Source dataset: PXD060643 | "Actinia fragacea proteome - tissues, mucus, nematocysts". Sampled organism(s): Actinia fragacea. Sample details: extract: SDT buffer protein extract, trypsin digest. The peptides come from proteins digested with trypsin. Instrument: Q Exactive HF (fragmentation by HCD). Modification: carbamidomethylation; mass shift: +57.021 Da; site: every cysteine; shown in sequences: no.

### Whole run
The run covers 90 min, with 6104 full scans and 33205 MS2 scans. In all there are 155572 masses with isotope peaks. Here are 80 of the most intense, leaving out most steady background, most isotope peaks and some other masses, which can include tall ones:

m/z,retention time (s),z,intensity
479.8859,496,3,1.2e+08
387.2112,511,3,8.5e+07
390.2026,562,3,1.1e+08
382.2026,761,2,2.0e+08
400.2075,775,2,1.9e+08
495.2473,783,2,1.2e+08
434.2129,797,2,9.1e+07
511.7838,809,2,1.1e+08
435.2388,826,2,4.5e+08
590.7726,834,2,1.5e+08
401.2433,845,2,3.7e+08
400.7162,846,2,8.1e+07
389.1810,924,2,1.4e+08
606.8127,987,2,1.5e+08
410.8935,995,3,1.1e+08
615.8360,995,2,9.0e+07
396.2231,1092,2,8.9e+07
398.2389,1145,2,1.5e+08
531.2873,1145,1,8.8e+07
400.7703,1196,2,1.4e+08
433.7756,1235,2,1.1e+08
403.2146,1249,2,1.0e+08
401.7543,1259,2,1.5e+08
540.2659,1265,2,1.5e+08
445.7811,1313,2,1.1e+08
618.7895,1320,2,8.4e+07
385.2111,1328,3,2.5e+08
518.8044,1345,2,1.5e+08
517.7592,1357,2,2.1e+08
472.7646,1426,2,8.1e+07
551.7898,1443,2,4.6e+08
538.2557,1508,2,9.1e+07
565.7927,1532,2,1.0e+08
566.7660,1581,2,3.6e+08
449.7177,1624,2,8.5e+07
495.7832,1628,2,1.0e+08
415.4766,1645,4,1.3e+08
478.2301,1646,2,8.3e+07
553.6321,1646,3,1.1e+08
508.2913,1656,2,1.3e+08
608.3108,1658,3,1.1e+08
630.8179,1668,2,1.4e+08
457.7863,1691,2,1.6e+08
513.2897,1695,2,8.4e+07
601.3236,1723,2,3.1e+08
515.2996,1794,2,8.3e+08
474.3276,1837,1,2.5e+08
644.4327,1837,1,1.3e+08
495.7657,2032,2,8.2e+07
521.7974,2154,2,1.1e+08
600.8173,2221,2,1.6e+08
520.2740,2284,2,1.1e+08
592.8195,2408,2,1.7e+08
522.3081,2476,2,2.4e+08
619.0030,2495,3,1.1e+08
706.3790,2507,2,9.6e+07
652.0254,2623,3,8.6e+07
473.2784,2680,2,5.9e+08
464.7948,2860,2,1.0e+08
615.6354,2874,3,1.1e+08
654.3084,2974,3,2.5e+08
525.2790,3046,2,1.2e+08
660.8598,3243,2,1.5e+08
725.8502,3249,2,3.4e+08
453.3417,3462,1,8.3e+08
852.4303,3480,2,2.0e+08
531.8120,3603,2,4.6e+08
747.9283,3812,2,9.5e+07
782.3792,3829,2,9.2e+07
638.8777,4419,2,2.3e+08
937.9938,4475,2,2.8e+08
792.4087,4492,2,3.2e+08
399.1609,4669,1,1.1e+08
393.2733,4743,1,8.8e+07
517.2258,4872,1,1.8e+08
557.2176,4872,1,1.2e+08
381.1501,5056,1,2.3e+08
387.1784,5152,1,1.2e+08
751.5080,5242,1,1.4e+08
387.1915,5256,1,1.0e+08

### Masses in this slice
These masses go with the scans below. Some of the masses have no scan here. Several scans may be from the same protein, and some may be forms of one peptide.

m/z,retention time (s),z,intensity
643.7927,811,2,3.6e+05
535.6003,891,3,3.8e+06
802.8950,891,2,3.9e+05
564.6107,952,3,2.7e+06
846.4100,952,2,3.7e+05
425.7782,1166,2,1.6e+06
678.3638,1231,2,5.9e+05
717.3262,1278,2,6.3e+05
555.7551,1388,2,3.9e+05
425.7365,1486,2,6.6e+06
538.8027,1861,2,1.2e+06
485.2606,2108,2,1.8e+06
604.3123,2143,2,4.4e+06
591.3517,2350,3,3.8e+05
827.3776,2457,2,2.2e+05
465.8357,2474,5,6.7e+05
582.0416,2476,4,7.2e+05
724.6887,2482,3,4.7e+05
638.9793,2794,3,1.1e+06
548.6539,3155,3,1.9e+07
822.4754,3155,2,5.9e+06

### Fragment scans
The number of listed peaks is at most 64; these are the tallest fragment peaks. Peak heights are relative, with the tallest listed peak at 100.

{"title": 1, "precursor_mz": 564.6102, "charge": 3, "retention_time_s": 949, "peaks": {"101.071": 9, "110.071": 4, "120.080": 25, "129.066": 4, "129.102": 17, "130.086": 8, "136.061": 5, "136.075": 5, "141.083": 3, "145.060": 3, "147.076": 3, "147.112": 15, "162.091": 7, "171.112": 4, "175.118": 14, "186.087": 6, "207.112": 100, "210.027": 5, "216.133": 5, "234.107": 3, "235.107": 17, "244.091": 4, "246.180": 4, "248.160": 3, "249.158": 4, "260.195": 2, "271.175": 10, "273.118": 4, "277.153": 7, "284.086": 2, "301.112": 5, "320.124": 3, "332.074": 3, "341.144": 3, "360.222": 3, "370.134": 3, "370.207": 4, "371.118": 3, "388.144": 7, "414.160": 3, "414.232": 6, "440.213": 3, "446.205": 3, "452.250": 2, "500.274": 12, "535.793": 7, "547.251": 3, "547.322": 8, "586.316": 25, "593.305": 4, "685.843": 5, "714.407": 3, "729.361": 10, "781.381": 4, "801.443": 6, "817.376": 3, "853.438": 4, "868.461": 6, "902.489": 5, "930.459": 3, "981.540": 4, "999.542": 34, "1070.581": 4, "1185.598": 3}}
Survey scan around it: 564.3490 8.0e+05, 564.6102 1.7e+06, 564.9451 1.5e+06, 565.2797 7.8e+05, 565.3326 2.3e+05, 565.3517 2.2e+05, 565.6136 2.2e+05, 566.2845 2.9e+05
Explained peaks:
207.112  a2
999.542  y9
120.080  Imm-F
586.316  y5
235.107  b2
129.102  y1-H2O
147.112  y1
500.274  y9 2+
729.361  y14 2+
101.071  Imm-Q
130.086  y1-NH3
535.793  y10 2+
388.144  int SGQD
414.232  int PTSK
801.443  y7
186.087  int GQ
902.489  y8
301.112  int GQD
685.843  y13 2+
216.133  int SK
1070.581  y10
244.091  int QD
593.305  y11 2+
273.118  int SGQ
246.180  y2
981.540  y9-H2O
145.060  int SG
1185.598  y11
714.407  y6
360.222  y3
440.213  int PENV
341.144  int PEN
Assignment: SFSGQDAPTSKPENVK - confident, 99%
Source protein: Fibronectin type III domain-containing protein-like (LOC116286544, A0A6P8GZP3, Actinia tenebrosa)

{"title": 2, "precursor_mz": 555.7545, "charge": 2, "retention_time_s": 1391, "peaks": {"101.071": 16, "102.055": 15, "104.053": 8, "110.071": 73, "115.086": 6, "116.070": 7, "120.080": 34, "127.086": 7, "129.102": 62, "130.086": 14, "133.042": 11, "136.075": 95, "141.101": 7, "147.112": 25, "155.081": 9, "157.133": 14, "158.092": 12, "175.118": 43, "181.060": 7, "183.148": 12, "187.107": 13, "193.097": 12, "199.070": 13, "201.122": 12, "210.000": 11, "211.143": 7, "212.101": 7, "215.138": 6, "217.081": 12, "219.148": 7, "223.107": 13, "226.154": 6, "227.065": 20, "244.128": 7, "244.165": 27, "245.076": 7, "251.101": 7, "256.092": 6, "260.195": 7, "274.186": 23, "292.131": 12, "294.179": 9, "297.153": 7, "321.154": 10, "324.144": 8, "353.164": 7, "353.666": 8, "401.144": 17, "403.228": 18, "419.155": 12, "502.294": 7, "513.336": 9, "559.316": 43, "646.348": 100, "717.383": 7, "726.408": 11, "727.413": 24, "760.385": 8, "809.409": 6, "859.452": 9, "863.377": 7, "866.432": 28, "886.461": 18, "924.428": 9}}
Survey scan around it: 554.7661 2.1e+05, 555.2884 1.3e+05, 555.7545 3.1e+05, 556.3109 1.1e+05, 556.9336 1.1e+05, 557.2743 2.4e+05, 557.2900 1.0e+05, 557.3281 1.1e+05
Explained peaks:
646.348  y6
136.075  Imm-Y
559.316  y5
175.118  y1
866.432  y8
274.186  y2
227.065  b2-H2O
403.228  y3
102.055  a1
217.081  a2
158.092  y1-NH3
245.076  b2
244.128  int SGV
502.294  y4
809.409  y7
Assignment: EDGYSGVEVR - confident, 99%
Source protein: 40S ribosomal protein S3 (LOC116301252, A0A6P8IHX1, Actinia tenebrosa)

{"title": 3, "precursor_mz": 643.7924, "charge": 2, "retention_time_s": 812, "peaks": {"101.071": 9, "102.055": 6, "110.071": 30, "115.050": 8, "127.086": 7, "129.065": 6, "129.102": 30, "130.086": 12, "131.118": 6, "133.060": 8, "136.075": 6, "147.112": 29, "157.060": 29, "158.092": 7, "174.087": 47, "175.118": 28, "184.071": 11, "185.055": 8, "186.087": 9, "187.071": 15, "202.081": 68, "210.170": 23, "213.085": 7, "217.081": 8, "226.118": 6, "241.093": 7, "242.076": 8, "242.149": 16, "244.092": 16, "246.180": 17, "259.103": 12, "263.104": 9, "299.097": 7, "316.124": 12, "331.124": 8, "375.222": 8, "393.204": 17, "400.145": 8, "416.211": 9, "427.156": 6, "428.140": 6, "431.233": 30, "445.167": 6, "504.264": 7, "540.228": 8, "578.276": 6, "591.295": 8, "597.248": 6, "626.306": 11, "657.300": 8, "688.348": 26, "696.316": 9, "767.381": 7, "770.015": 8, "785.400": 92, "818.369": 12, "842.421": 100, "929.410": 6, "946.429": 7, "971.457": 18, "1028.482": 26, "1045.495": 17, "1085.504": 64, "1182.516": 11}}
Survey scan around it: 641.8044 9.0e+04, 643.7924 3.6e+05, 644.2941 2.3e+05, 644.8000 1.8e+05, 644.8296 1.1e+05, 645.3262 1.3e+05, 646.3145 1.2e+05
Explained peaks:
842.421  y8
785.400  y7
202.081  b2
1085.504  y11
174.087  a2
129.102  y1-H2O
147.112  y1
1028.482  y10
688.348  y6
971.457  y9
393.204  y7 2+
246.180  y2
244.092  int GGE
187.071  int GE
130.086  y1-NH3
259.103  b3
316.124  b4
184.071  b2-H2O
217.081  int SE
375.222  y3
115.050  int GG
185.055  b2-NH3
540.228  int PPSEE
331.124  int SGGE
242.076  b3-NH3
591.295  y5
299.097  b4-NH3
241.093  b3-H2O
504.264  y4
427.156  b5-H2O
445.167  b5
102.055  Imm-E
428.140  b5-NH3
Assignment: NSGGEGPPSEEVK - confident, 99%
Source protein: Fibronectin type III domain-containing protein-like (LOC116286544, A0A6P8GZP3, Actinia tenebrosa)

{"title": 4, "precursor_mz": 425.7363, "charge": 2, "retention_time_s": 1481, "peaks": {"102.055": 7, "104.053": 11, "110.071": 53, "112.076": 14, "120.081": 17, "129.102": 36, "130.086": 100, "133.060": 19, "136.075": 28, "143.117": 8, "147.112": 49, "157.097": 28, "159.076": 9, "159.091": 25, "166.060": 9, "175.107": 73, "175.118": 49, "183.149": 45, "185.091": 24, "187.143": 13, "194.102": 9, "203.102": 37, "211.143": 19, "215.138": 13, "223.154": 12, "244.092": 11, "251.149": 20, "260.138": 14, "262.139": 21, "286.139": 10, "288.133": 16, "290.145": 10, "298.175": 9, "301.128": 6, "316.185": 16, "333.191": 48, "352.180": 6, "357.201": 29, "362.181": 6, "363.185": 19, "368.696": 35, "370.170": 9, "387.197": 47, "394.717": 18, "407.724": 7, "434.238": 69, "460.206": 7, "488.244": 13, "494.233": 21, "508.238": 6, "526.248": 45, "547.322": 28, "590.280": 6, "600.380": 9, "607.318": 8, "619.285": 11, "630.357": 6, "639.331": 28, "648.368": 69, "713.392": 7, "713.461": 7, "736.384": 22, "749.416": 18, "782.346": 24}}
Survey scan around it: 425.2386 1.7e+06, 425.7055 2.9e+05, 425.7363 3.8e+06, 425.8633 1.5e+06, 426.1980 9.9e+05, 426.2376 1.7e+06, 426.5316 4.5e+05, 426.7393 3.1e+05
Explained peaks:
130.086  y1-NH3
175.107  a2
434.238  y3
648.368  y5
147.112  y1
333.191  y2
203.102  b2
129.102  y1-H2O
547.322  y4
159.091  Imm-W
185.091  b2-H2O
749.416  y6
316.185  int TTI
286.139  b3-H2O
298.175  int TTI-H2O
630.357  y5-H2O
Assignment: TTTITWK - confident, 99%
Source protein: Fibronectin type III domain-containing protein-like (LOC116286544, A0A6P8GZP3, Actinia tenebrosa)

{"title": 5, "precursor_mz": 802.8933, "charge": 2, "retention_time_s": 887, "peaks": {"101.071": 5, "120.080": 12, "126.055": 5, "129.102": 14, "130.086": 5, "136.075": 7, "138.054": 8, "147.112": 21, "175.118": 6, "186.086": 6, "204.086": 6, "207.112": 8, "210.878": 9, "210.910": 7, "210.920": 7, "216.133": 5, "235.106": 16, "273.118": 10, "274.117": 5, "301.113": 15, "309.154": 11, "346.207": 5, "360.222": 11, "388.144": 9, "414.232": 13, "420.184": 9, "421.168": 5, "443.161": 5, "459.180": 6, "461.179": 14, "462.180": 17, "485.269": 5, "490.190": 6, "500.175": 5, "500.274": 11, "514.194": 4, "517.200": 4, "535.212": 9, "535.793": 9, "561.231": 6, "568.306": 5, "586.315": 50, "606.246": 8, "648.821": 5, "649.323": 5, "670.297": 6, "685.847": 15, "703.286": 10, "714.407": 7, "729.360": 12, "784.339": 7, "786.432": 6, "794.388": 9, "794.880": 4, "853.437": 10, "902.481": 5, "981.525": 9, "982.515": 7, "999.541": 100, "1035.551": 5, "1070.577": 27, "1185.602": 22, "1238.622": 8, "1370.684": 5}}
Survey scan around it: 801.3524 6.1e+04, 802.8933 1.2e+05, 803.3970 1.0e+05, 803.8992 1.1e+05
Relative to scan 1, this peptide measures about 87.04 Da lighter. The peaks in common include that scan's y8, y9, y9 2+, y10, y10 2+, y11, y13 2+ and y14 2+.
Explained peaks:
999.541  y9
586.315  y5
1070.577  y10
1185.602  y11
147.112  y1
235.106  b2
685.847  y13 2+
301.113  int GQD
129.102  y1-H2O
414.232  int PTSK
729.360  y14 2+
120.080  Imm-F
360.222  y3
500.274  y9 2+
273.118  int SGQ
388.144  int SGQD
535.212  b5
794.388  precursor-NH3 2+
535.793  y10 2+
420.184  b4
981.525  y9-H2O
207.112  a2
606.246  b6
714.407  y6
982.515  y9-NH3
186.086  int GQ
1370.684  y13
649.323  y12-NH3 2+ iso1
902.481  y8
101.071  Imm-Q
130.086  y1-NH3
216.133  int SK
648.821  y12-NH3 2+
274.117  b3-H2O
568.306  y5-H2O
517.200  b5-H2O
Assignment: FSGQDAPTSKPENVK - confident, 99%
Source protein: Fibronectin type III domain-containing protein-like (LOC116286544, A0A6P8GZP3, Actinia tenebrosa)

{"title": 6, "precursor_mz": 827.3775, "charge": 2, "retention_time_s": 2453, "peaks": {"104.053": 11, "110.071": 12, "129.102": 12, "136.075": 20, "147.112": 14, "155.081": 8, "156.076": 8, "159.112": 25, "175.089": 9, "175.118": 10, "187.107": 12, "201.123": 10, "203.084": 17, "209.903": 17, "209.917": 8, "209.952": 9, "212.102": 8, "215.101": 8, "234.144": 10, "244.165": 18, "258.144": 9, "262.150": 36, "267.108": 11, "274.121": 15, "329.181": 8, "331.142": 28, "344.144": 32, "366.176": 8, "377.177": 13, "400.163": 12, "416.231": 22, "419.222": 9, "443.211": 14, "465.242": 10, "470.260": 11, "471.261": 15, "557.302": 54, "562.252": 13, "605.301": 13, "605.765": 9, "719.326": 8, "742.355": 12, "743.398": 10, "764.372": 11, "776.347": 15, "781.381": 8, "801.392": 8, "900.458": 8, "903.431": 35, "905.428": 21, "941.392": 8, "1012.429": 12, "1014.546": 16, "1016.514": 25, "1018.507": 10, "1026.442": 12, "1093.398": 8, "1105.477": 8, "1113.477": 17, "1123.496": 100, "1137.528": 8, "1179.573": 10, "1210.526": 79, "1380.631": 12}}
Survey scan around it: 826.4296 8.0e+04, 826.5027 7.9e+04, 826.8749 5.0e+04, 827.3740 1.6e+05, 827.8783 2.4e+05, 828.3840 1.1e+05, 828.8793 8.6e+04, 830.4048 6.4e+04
Explained peaks:
159.112  a2
905.428  y7
136.075  Imm-Y
147.112  y1
605.301  y5
129.102  y1-H2O
187.107  b2
110.071  Imm-H
742.355  y6
1018.507  y8
234.144  y2
419.222  y4
Assignment: SVDGYNIYHWGQSK - probable, 90%
Source protein: Fibronectin type III domain-containing protein-like (LOC116286544, A0A6P8GZP3, Actinia tenebrosa)

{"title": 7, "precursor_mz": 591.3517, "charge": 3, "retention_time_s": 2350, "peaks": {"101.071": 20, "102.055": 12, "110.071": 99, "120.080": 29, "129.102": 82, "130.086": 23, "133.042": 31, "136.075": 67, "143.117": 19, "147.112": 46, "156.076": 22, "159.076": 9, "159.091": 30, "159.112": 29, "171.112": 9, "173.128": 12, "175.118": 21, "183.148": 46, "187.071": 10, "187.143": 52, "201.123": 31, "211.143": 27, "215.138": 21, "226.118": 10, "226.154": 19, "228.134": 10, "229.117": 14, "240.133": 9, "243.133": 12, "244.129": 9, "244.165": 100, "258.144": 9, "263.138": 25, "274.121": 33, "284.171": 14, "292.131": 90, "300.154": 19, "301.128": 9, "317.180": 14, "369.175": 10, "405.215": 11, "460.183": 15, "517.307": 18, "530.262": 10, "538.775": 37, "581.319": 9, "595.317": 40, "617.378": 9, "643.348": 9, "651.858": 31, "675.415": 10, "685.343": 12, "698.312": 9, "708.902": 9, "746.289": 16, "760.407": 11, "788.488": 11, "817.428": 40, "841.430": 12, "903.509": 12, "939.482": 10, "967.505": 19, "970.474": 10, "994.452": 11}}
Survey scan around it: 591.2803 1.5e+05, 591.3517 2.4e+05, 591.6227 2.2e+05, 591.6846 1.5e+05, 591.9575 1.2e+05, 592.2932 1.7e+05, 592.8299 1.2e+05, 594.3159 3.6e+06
Explained peaks:
244.165  y2
110.071  Imm-H
129.102  y1-H2O
147.112  y1
595.317  b11 2+
538.775  b10 2+
651.858  b12 2+
263.138  b5-NH3 2+
130.086  y1-NH3
101.071  Imm-Q
226.154  y2-H2O
226.118  b2-H2O
530.262  b10-NH3 2+
939.482  b9
675.415  int PTHLLI
643.348  b12-NH3 2+
244.129  b2
Assignment: KDINAQAPTHLLIIPK - likely, 80%
Source protein: Histidine triad nucleotide-binding protein 1-like (LOC116301312, A0A6P8IH83, Actinia tenebrosa), if the peptide is right

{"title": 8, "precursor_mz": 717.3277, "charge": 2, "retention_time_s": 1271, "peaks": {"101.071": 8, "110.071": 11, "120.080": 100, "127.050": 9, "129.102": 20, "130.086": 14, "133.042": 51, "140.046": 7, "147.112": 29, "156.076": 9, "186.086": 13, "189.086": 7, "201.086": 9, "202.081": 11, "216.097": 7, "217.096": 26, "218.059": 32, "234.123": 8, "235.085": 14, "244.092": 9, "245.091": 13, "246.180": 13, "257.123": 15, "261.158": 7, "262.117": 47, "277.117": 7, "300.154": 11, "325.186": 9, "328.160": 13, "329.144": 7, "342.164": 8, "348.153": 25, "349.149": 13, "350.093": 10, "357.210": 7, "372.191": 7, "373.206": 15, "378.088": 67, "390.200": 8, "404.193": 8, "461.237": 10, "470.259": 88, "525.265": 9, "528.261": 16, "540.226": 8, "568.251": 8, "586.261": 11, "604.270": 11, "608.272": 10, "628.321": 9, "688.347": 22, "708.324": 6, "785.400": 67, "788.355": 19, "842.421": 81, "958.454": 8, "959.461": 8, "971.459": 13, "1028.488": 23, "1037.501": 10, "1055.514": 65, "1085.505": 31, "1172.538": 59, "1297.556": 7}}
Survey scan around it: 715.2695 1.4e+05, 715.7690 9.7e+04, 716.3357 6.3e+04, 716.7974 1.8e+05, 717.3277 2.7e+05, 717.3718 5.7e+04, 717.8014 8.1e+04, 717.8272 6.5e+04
Compared with scan 3, the neutral mass is about 147.07 Da heavier. Shared peaks include that scan's y1, y2, y6, y7, y8, y9, y10 and y11. Shifted by that mass: scan 3's b2 to 349.149 (b3 here).
Explained peaks:
120.080  Imm-F
842.421  y8
785.400  y7
1172.538  y12
262.117  b2
1085.505  y11
147.112  y1
1028.488  y10
688.347  y6
129.102  y1-H2O
130.086  y1-NH3
246.180  y2
245.091  b2-NH3
349.149  b3
971.459  y9
202.081  int NS
244.092  int GGE
234.123  a2
540.226  int PPSEE
357.210  y3-H2O
708.324  precursor-H2O 2+
Assignment: FNSGGEGPPSEEVK - confident, 99%
Source protein: Fibronectin type III domain-containing protein-like (LOC116286544, A0A6P8GZP3, Actinia tenebrosa)

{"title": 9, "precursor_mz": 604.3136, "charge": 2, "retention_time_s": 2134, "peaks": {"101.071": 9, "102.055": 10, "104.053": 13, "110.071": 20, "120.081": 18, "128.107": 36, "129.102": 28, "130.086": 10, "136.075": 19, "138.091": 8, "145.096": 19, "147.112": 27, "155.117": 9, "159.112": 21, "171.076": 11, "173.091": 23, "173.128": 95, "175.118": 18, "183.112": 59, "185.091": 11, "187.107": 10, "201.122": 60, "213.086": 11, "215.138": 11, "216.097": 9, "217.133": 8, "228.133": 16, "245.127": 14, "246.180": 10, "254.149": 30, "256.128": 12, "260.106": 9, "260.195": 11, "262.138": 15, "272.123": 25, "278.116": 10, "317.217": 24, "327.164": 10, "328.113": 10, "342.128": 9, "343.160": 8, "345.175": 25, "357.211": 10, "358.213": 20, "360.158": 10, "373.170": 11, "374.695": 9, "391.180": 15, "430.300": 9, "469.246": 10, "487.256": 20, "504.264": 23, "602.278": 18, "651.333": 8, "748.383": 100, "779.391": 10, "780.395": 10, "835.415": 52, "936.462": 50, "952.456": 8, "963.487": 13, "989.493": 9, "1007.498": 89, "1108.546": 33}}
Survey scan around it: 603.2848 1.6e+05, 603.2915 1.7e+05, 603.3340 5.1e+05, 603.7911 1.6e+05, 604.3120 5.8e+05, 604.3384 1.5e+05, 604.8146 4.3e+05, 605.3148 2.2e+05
Explained peaks: none made
Assignment: no confident match

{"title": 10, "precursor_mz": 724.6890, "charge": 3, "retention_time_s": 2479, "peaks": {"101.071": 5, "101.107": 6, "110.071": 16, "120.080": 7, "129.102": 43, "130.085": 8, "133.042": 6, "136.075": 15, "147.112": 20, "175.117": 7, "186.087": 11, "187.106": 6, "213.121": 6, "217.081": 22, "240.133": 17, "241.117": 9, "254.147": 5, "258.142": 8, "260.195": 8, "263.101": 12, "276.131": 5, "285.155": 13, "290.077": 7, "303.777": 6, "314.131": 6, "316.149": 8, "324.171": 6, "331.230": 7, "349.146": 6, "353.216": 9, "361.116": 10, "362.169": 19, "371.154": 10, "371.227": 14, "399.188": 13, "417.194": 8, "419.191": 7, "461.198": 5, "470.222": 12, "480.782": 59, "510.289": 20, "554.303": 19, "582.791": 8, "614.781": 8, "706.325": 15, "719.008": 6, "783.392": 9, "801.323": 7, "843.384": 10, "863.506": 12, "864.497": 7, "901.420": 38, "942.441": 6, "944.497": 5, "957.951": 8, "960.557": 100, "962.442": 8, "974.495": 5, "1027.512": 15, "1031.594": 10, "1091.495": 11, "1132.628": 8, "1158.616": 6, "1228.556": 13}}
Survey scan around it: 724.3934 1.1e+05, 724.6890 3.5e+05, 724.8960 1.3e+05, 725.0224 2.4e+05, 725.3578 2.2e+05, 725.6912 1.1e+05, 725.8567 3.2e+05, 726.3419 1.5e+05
Explained peaks:
129.102  y1-H2O
901.420  y15 2+
147.112  y1
240.133  b2-H2O
110.071  Imm-H
371.227  b3
1228.556  y10
1091.495  y9
353.216  b3-H2O
241.117  b2-NH3
614.781  y10 2+
260.195  y2
962.442  y8
957.951  y16 2+
258.142  b2
130.085  y1-NH3
331.230  y3
120.080  Imm-F
133.042  Imm-C(cam)
101.107  a1
314.131  int PSE
719.008  precursor-NH3 3+
101.071  Imm-Q
461.198  int PSEF
944.497  b8
Assignment: KEIPSEFLHEDDQCIAIK - probable, 90%
Source protein: Histidine triad nucleotide-binding protein 1-like (LOC116301312, A0A6P8IH83, Actinia tenebrosa)

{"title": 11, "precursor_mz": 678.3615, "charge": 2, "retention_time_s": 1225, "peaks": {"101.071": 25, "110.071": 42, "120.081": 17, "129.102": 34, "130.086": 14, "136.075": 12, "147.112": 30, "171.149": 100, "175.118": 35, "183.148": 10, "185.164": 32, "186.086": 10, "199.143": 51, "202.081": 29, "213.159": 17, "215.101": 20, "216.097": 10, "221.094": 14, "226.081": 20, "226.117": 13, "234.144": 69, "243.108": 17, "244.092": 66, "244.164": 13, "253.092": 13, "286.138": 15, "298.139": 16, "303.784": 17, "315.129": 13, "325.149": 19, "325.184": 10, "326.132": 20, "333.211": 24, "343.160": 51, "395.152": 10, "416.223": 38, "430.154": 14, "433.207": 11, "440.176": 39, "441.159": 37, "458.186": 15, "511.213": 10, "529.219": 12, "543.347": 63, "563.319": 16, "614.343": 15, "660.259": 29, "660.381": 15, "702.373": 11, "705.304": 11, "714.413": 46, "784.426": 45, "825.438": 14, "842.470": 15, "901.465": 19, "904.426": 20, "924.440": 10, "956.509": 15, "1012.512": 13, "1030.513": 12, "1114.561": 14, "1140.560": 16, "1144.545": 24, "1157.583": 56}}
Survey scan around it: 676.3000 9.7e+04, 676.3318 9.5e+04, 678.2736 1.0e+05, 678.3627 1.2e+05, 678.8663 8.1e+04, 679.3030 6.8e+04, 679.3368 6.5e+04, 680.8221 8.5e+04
Explained peaks:
171.149  a2
234.144  y2
543.347  y5
1157.583  y11
199.143  b2
714.413  y7
129.102  y1-H2O
147.112  y1
101.071  Imm-Q
333.211  y3
1140.560  y11-NH3
842.470  y8
956.509  y9
825.438  y8-NH3
130.086  y1-NH3
325.184  int NPL
Assignment: VVSNNQGNPLVSK - probable, 90%
Source protein: Fibronectin type III domain-containing protein-like (LOC116286544, A0A6P8GZP3, Actinia tenebrosa)

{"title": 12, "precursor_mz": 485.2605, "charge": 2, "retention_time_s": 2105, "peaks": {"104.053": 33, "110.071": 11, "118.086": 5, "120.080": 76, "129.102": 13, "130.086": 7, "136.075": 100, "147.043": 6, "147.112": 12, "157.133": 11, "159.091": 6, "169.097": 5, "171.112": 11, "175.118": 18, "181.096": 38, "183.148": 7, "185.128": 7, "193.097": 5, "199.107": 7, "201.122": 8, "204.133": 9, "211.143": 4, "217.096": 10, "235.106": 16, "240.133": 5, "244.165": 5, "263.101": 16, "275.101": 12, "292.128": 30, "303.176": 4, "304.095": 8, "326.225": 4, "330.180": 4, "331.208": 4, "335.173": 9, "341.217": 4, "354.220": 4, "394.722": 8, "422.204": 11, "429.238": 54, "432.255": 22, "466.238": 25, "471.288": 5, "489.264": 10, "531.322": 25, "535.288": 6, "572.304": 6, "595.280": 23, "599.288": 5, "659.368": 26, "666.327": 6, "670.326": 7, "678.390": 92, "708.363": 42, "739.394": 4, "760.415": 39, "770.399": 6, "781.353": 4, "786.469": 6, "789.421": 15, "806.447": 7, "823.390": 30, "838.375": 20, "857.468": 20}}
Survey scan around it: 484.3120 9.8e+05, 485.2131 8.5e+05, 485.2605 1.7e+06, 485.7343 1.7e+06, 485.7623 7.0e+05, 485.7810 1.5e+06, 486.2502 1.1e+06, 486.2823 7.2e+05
Explained peaks:
136.075  Imm-Y
678.390  y6
120.080  Imm-F
292.128  b2
531.322  y5
432.255  y4
175.118  y1
789.421  y7-NH3
275.101  b2-NH3
394.722  y7-H2O 2+
806.447  y7
331.208  y3
Assignment: YQFVTVGR - confident, 99%
Source protein: Fibronectin type III domain-containing protein-like (LOC116286544, A0A6P8GZP3, Actinia tenebrosa)

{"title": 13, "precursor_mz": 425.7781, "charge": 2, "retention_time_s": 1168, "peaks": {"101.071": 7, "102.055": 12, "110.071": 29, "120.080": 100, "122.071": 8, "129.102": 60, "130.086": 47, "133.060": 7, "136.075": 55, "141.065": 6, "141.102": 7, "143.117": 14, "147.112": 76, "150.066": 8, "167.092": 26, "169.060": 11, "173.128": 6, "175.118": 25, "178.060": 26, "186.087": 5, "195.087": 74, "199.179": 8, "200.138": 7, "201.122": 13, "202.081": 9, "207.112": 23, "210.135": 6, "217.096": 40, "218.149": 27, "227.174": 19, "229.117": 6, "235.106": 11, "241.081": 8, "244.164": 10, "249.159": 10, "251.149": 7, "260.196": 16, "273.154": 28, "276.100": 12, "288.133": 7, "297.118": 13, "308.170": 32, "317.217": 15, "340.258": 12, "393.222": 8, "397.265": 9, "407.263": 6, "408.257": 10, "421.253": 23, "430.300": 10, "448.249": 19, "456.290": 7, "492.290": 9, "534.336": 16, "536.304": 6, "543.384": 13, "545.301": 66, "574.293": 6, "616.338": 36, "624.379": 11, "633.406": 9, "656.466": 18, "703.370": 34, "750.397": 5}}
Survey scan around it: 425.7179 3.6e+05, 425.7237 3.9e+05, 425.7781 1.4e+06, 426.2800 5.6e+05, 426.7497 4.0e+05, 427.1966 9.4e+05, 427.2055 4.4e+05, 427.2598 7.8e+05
Explained peaks:
147.112  y1
195.087  b2
129.102  y1-H2O
130.086  y1-NH3
308.170  b3
110.071  Imm-H
218.149  y2
167.092  a2
421.253  b4
656.466  y6
534.336  b5
317.217  y3
201.122  y2-NH3
543.384  y5
340.258  int LLI
430.300  y4
633.406  b6
397.265  y7 2+
200.138  y2-H2O
Assignment: GHLLIVAK - confident, 99%
Source protein: Histidine triad nucleotide-binding protein 1-like (LOC116301312, A0A6P8IH83, Actinia tenebrosa)

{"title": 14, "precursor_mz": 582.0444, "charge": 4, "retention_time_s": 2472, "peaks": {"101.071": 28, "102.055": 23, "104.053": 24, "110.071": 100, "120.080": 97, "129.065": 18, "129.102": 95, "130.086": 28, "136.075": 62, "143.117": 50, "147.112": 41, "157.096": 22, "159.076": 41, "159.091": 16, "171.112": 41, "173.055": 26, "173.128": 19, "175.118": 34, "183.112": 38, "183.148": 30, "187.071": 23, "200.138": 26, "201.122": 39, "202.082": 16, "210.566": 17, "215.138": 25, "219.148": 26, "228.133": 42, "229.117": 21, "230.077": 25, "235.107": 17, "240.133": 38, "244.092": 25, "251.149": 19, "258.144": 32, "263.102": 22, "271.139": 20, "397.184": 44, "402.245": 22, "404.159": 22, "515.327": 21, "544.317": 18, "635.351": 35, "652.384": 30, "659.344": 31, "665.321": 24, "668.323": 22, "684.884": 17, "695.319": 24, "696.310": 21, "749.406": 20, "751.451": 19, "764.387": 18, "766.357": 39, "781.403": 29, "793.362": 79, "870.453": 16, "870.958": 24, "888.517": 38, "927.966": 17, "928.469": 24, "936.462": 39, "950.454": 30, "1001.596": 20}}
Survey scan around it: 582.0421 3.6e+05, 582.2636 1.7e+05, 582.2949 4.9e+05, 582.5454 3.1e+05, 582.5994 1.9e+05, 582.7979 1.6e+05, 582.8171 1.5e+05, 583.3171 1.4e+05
Explained peaks:
110.071  Imm-H
228.133  b2
888.517  y8
635.351  y11 2+
175.118  y1
652.384  y6
101.071  Imm-Q
200.138  a2
230.077  int DGG
244.092  int DGA
928.469  y17 2+ iso1
104.053  Imm-M
870.958  y16 2+ iso1
102.055  Imm-E
402.245  y4
515.327  y5
1001.596  y9
749.406  y13 2+
751.451  y7
684.884  y12 2+
927.966  y17 2+
870.453  y16 2+
Assignment: INDGADGGQEVMHIHVHLLGGR - confident, 99%
Source protein: Histidine triad nucleotide-binding protein 1-like (LOC116301312, A0A6P8IH83, Actinia tenebrosa)

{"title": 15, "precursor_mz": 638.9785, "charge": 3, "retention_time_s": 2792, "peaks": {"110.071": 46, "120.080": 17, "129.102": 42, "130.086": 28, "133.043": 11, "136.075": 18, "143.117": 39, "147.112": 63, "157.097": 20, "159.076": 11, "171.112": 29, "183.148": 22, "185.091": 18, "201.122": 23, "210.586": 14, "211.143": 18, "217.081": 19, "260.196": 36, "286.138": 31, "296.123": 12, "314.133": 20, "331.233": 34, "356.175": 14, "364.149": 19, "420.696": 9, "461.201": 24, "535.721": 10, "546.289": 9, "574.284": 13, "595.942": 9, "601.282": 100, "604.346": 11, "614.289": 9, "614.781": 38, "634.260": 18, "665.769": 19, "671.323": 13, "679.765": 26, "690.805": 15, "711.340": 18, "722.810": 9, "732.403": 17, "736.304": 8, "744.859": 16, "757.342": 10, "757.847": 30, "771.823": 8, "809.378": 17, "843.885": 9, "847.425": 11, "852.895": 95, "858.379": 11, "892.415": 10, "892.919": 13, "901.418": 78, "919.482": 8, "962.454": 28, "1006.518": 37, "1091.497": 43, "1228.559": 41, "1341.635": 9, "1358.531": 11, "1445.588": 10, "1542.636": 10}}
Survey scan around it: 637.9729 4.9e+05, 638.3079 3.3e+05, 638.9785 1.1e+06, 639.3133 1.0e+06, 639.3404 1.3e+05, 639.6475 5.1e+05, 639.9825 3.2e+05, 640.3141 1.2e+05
Against scan 10, the neutral mass is about 257.13 Da lighter. Recurring here: scan 10's y1, y2, y3, y8, y9, y10, y10 2+ and y15 2+.
Explained peaks:
601.282  y15 3+
852.895  y14 2+
901.418  y15 2+
147.112  y1
110.071  Imm-H
1091.497  y9
129.102  y1-H2O
1228.559  y10
614.781  y10 2+
260.196  y2
331.233  y3
130.086  y1-NH3
962.454  y8
461.201  int PSEF
183.148  a2
314.133  int PSE
157.097  int PS-CO
364.149  int SEF
217.081  int SE
185.091  int PS
711.340  int PSEFLH
211.143  b2
120.080  Imm-F
809.378  y13 2+
732.403  y6
744.859  y12 2+
574.284  b5
892.919  y15-H2O 2+ iso1
671.323  y11 2+
296.123  int PSE-H2O
604.346  y5
133.043  Imm-C(cam)
847.425  y7
892.415  y15-H2O 2+
546.289  a5
843.885  y14-H2O 2+
1341.635  y11
736.304  b12 2+
Assignment: IPSEFLHEDDQCIAIK - confident, 99%
Source protein: Histidine triad nucleotide-binding protein 1-like (LOC116301312, A0A6P8IH83, Actinia tenebrosa)

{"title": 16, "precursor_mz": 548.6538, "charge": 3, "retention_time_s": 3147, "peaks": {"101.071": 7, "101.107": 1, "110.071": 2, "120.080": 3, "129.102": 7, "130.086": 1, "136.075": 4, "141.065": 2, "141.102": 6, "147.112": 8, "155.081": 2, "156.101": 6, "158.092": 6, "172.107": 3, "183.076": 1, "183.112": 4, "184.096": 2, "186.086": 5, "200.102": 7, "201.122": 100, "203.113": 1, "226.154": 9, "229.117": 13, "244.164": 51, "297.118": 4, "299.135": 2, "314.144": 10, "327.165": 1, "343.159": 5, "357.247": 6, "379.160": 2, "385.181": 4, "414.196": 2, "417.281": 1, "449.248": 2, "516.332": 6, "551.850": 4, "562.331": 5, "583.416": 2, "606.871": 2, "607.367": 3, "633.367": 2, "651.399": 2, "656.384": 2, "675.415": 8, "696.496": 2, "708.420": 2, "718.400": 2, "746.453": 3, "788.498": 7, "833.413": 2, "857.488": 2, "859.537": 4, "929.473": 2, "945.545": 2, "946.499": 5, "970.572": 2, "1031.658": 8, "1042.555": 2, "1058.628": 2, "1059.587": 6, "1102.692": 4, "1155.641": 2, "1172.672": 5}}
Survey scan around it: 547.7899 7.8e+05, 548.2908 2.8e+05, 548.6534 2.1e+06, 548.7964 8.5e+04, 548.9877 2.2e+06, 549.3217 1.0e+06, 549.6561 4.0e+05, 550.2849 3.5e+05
Explained peaks:
201.122  a2
244.164  y2
229.117  b2
314.144  int NAQ
226.154  y2-H2O
675.415  int PTHLLI
1031.658  y9
147.112  y1
129.102  y1-H2O
200.102  int AQ
101.071  Imm-Q
516.332  y9 2+
357.247  y3
158.092  int NA-CO
562.331  int PTHLL
186.086  int NA
343.159  b3
1102.692  y10
551.850  y10 2+
385.181  int NAQA
607.367  y11-NH3 2+
172.107  int AQ-CO
449.248  int PTHL
110.071  Imm-H
414.196  b4
583.416  y5
651.399  y12 2+
696.496  y6
708.420  y13 2+
606.871  y11-H2O 2+
417.281  y7 2+
101.107  Imm-K
130.086  y1-NH3
Assignment: DINAQAPTHLLIIPK - confident, 99%
Source protein: Histidine triad nucleotide-binding protein 1-like (LOC116301312, A0A6P8IH83, Actinia tenebrosa)

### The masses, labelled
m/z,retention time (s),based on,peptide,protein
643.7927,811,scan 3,NSGGEGPPSEEVK,Fibronectin type III domain-containing protein-like (A0A6P8GZP3)
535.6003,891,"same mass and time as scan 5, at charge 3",FSGQDAPTSKPENVK,Fibronectin type III domain-containing protein-like (A0A6P8GZP3)
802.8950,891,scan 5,FSGQDAPTSKPENVK,Fibronectin type III domain-containing protein-like (A0A6P8GZP3)
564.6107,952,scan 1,SFSGQDAPTSKPENVK,Fibronectin type III domain-containing protein-like (A0A6P8GZP3)
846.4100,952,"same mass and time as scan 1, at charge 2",SFSGQDAPTSKPENVK,Fibronectin type III domain-containing protein-like (A0A6P8GZP3)
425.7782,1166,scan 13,GHLLIVAK,Histidine triad nucleotide-binding protein 1-like (A0A6P8IH83)
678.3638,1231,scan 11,VVSNNQGNPLVSK,Fibronectin type III domain-containing protein-like (A0A6P8GZP3)
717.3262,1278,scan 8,FNSGGEGPPSEEVK,Fibronectin type III domain-containing protein-like (A0A6P8GZP3)
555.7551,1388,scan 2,EDGYSGVEVR,40S ribosomal protein S3 (A0A6P8IHX1)
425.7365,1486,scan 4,TTTITWK,Fibronectin type III domain-containing protein-like (A0A6P8GZP3)
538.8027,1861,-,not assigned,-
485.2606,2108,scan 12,YQFVTVGR,Fibronectin type III domain-containing protein-like (A0A6P8GZP3)
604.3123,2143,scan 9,not assigned,-
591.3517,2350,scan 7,KDINAQAPTHLLIIPK (uncertain),"Histidine triad nucleotide-binding protein 1-like (A0A6P8IH83), if the peptide is right"
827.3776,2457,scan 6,SVDGYNIYHWGQSK,Fibronectin type III domain-containing protein-like (A0A6P8GZP3)
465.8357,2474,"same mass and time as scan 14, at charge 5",INDGADGGQEVMHIHVHLLGGR,Histidine triad nucleotide-binding protein 1-like (A0A6P8IH83)
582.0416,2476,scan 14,INDGADGGQEVMHIHVHLLGGR,Histidine triad nucleotide-binding protein 1-like (A0A6P8IH83)
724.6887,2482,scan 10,KEIPSEFLHEDDQCIAIK,Histidine triad nucleotide-binding protein 1-like (A0A6P8IH83)
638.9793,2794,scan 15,IPSEFLHEDDQCIAIK,Histidine triad nucleotide-binding protein 1-like (A0A6P8IH83)
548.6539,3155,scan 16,DINAQAPTHLLIIPK,Histidine triad nucleotide-binding protein 1-like (A0A6P8IH83)
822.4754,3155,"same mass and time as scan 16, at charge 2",DINAQAPTHLLIIPK,Histidine triad nucleotide-binding protein 1-like (A0A6P8IH83)

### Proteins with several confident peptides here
- Scans 1, 3, 4, 5, 6, 8, 11 and 12: 8 peptides of Fibronectin type III domain-containing protein-like (LOC116286544, A0A6P8GZP3, Actinia tenebrosa). These scans cover residues 326-338, 646-652, 829-844, 866-879, 927-940 and 1121-1128 of its 1283 residues.
- Scans 10, 13, 14, 15 and 16: 5 peptides of Histidine triad nucleotide-binding protein 1-like (LOC116301312, A0A6P8IH83, Actinia tenebrosa). These scans cover residues 14-46, 64-71 and 87-108 of its 115 residues. Scan 7 may belong here too.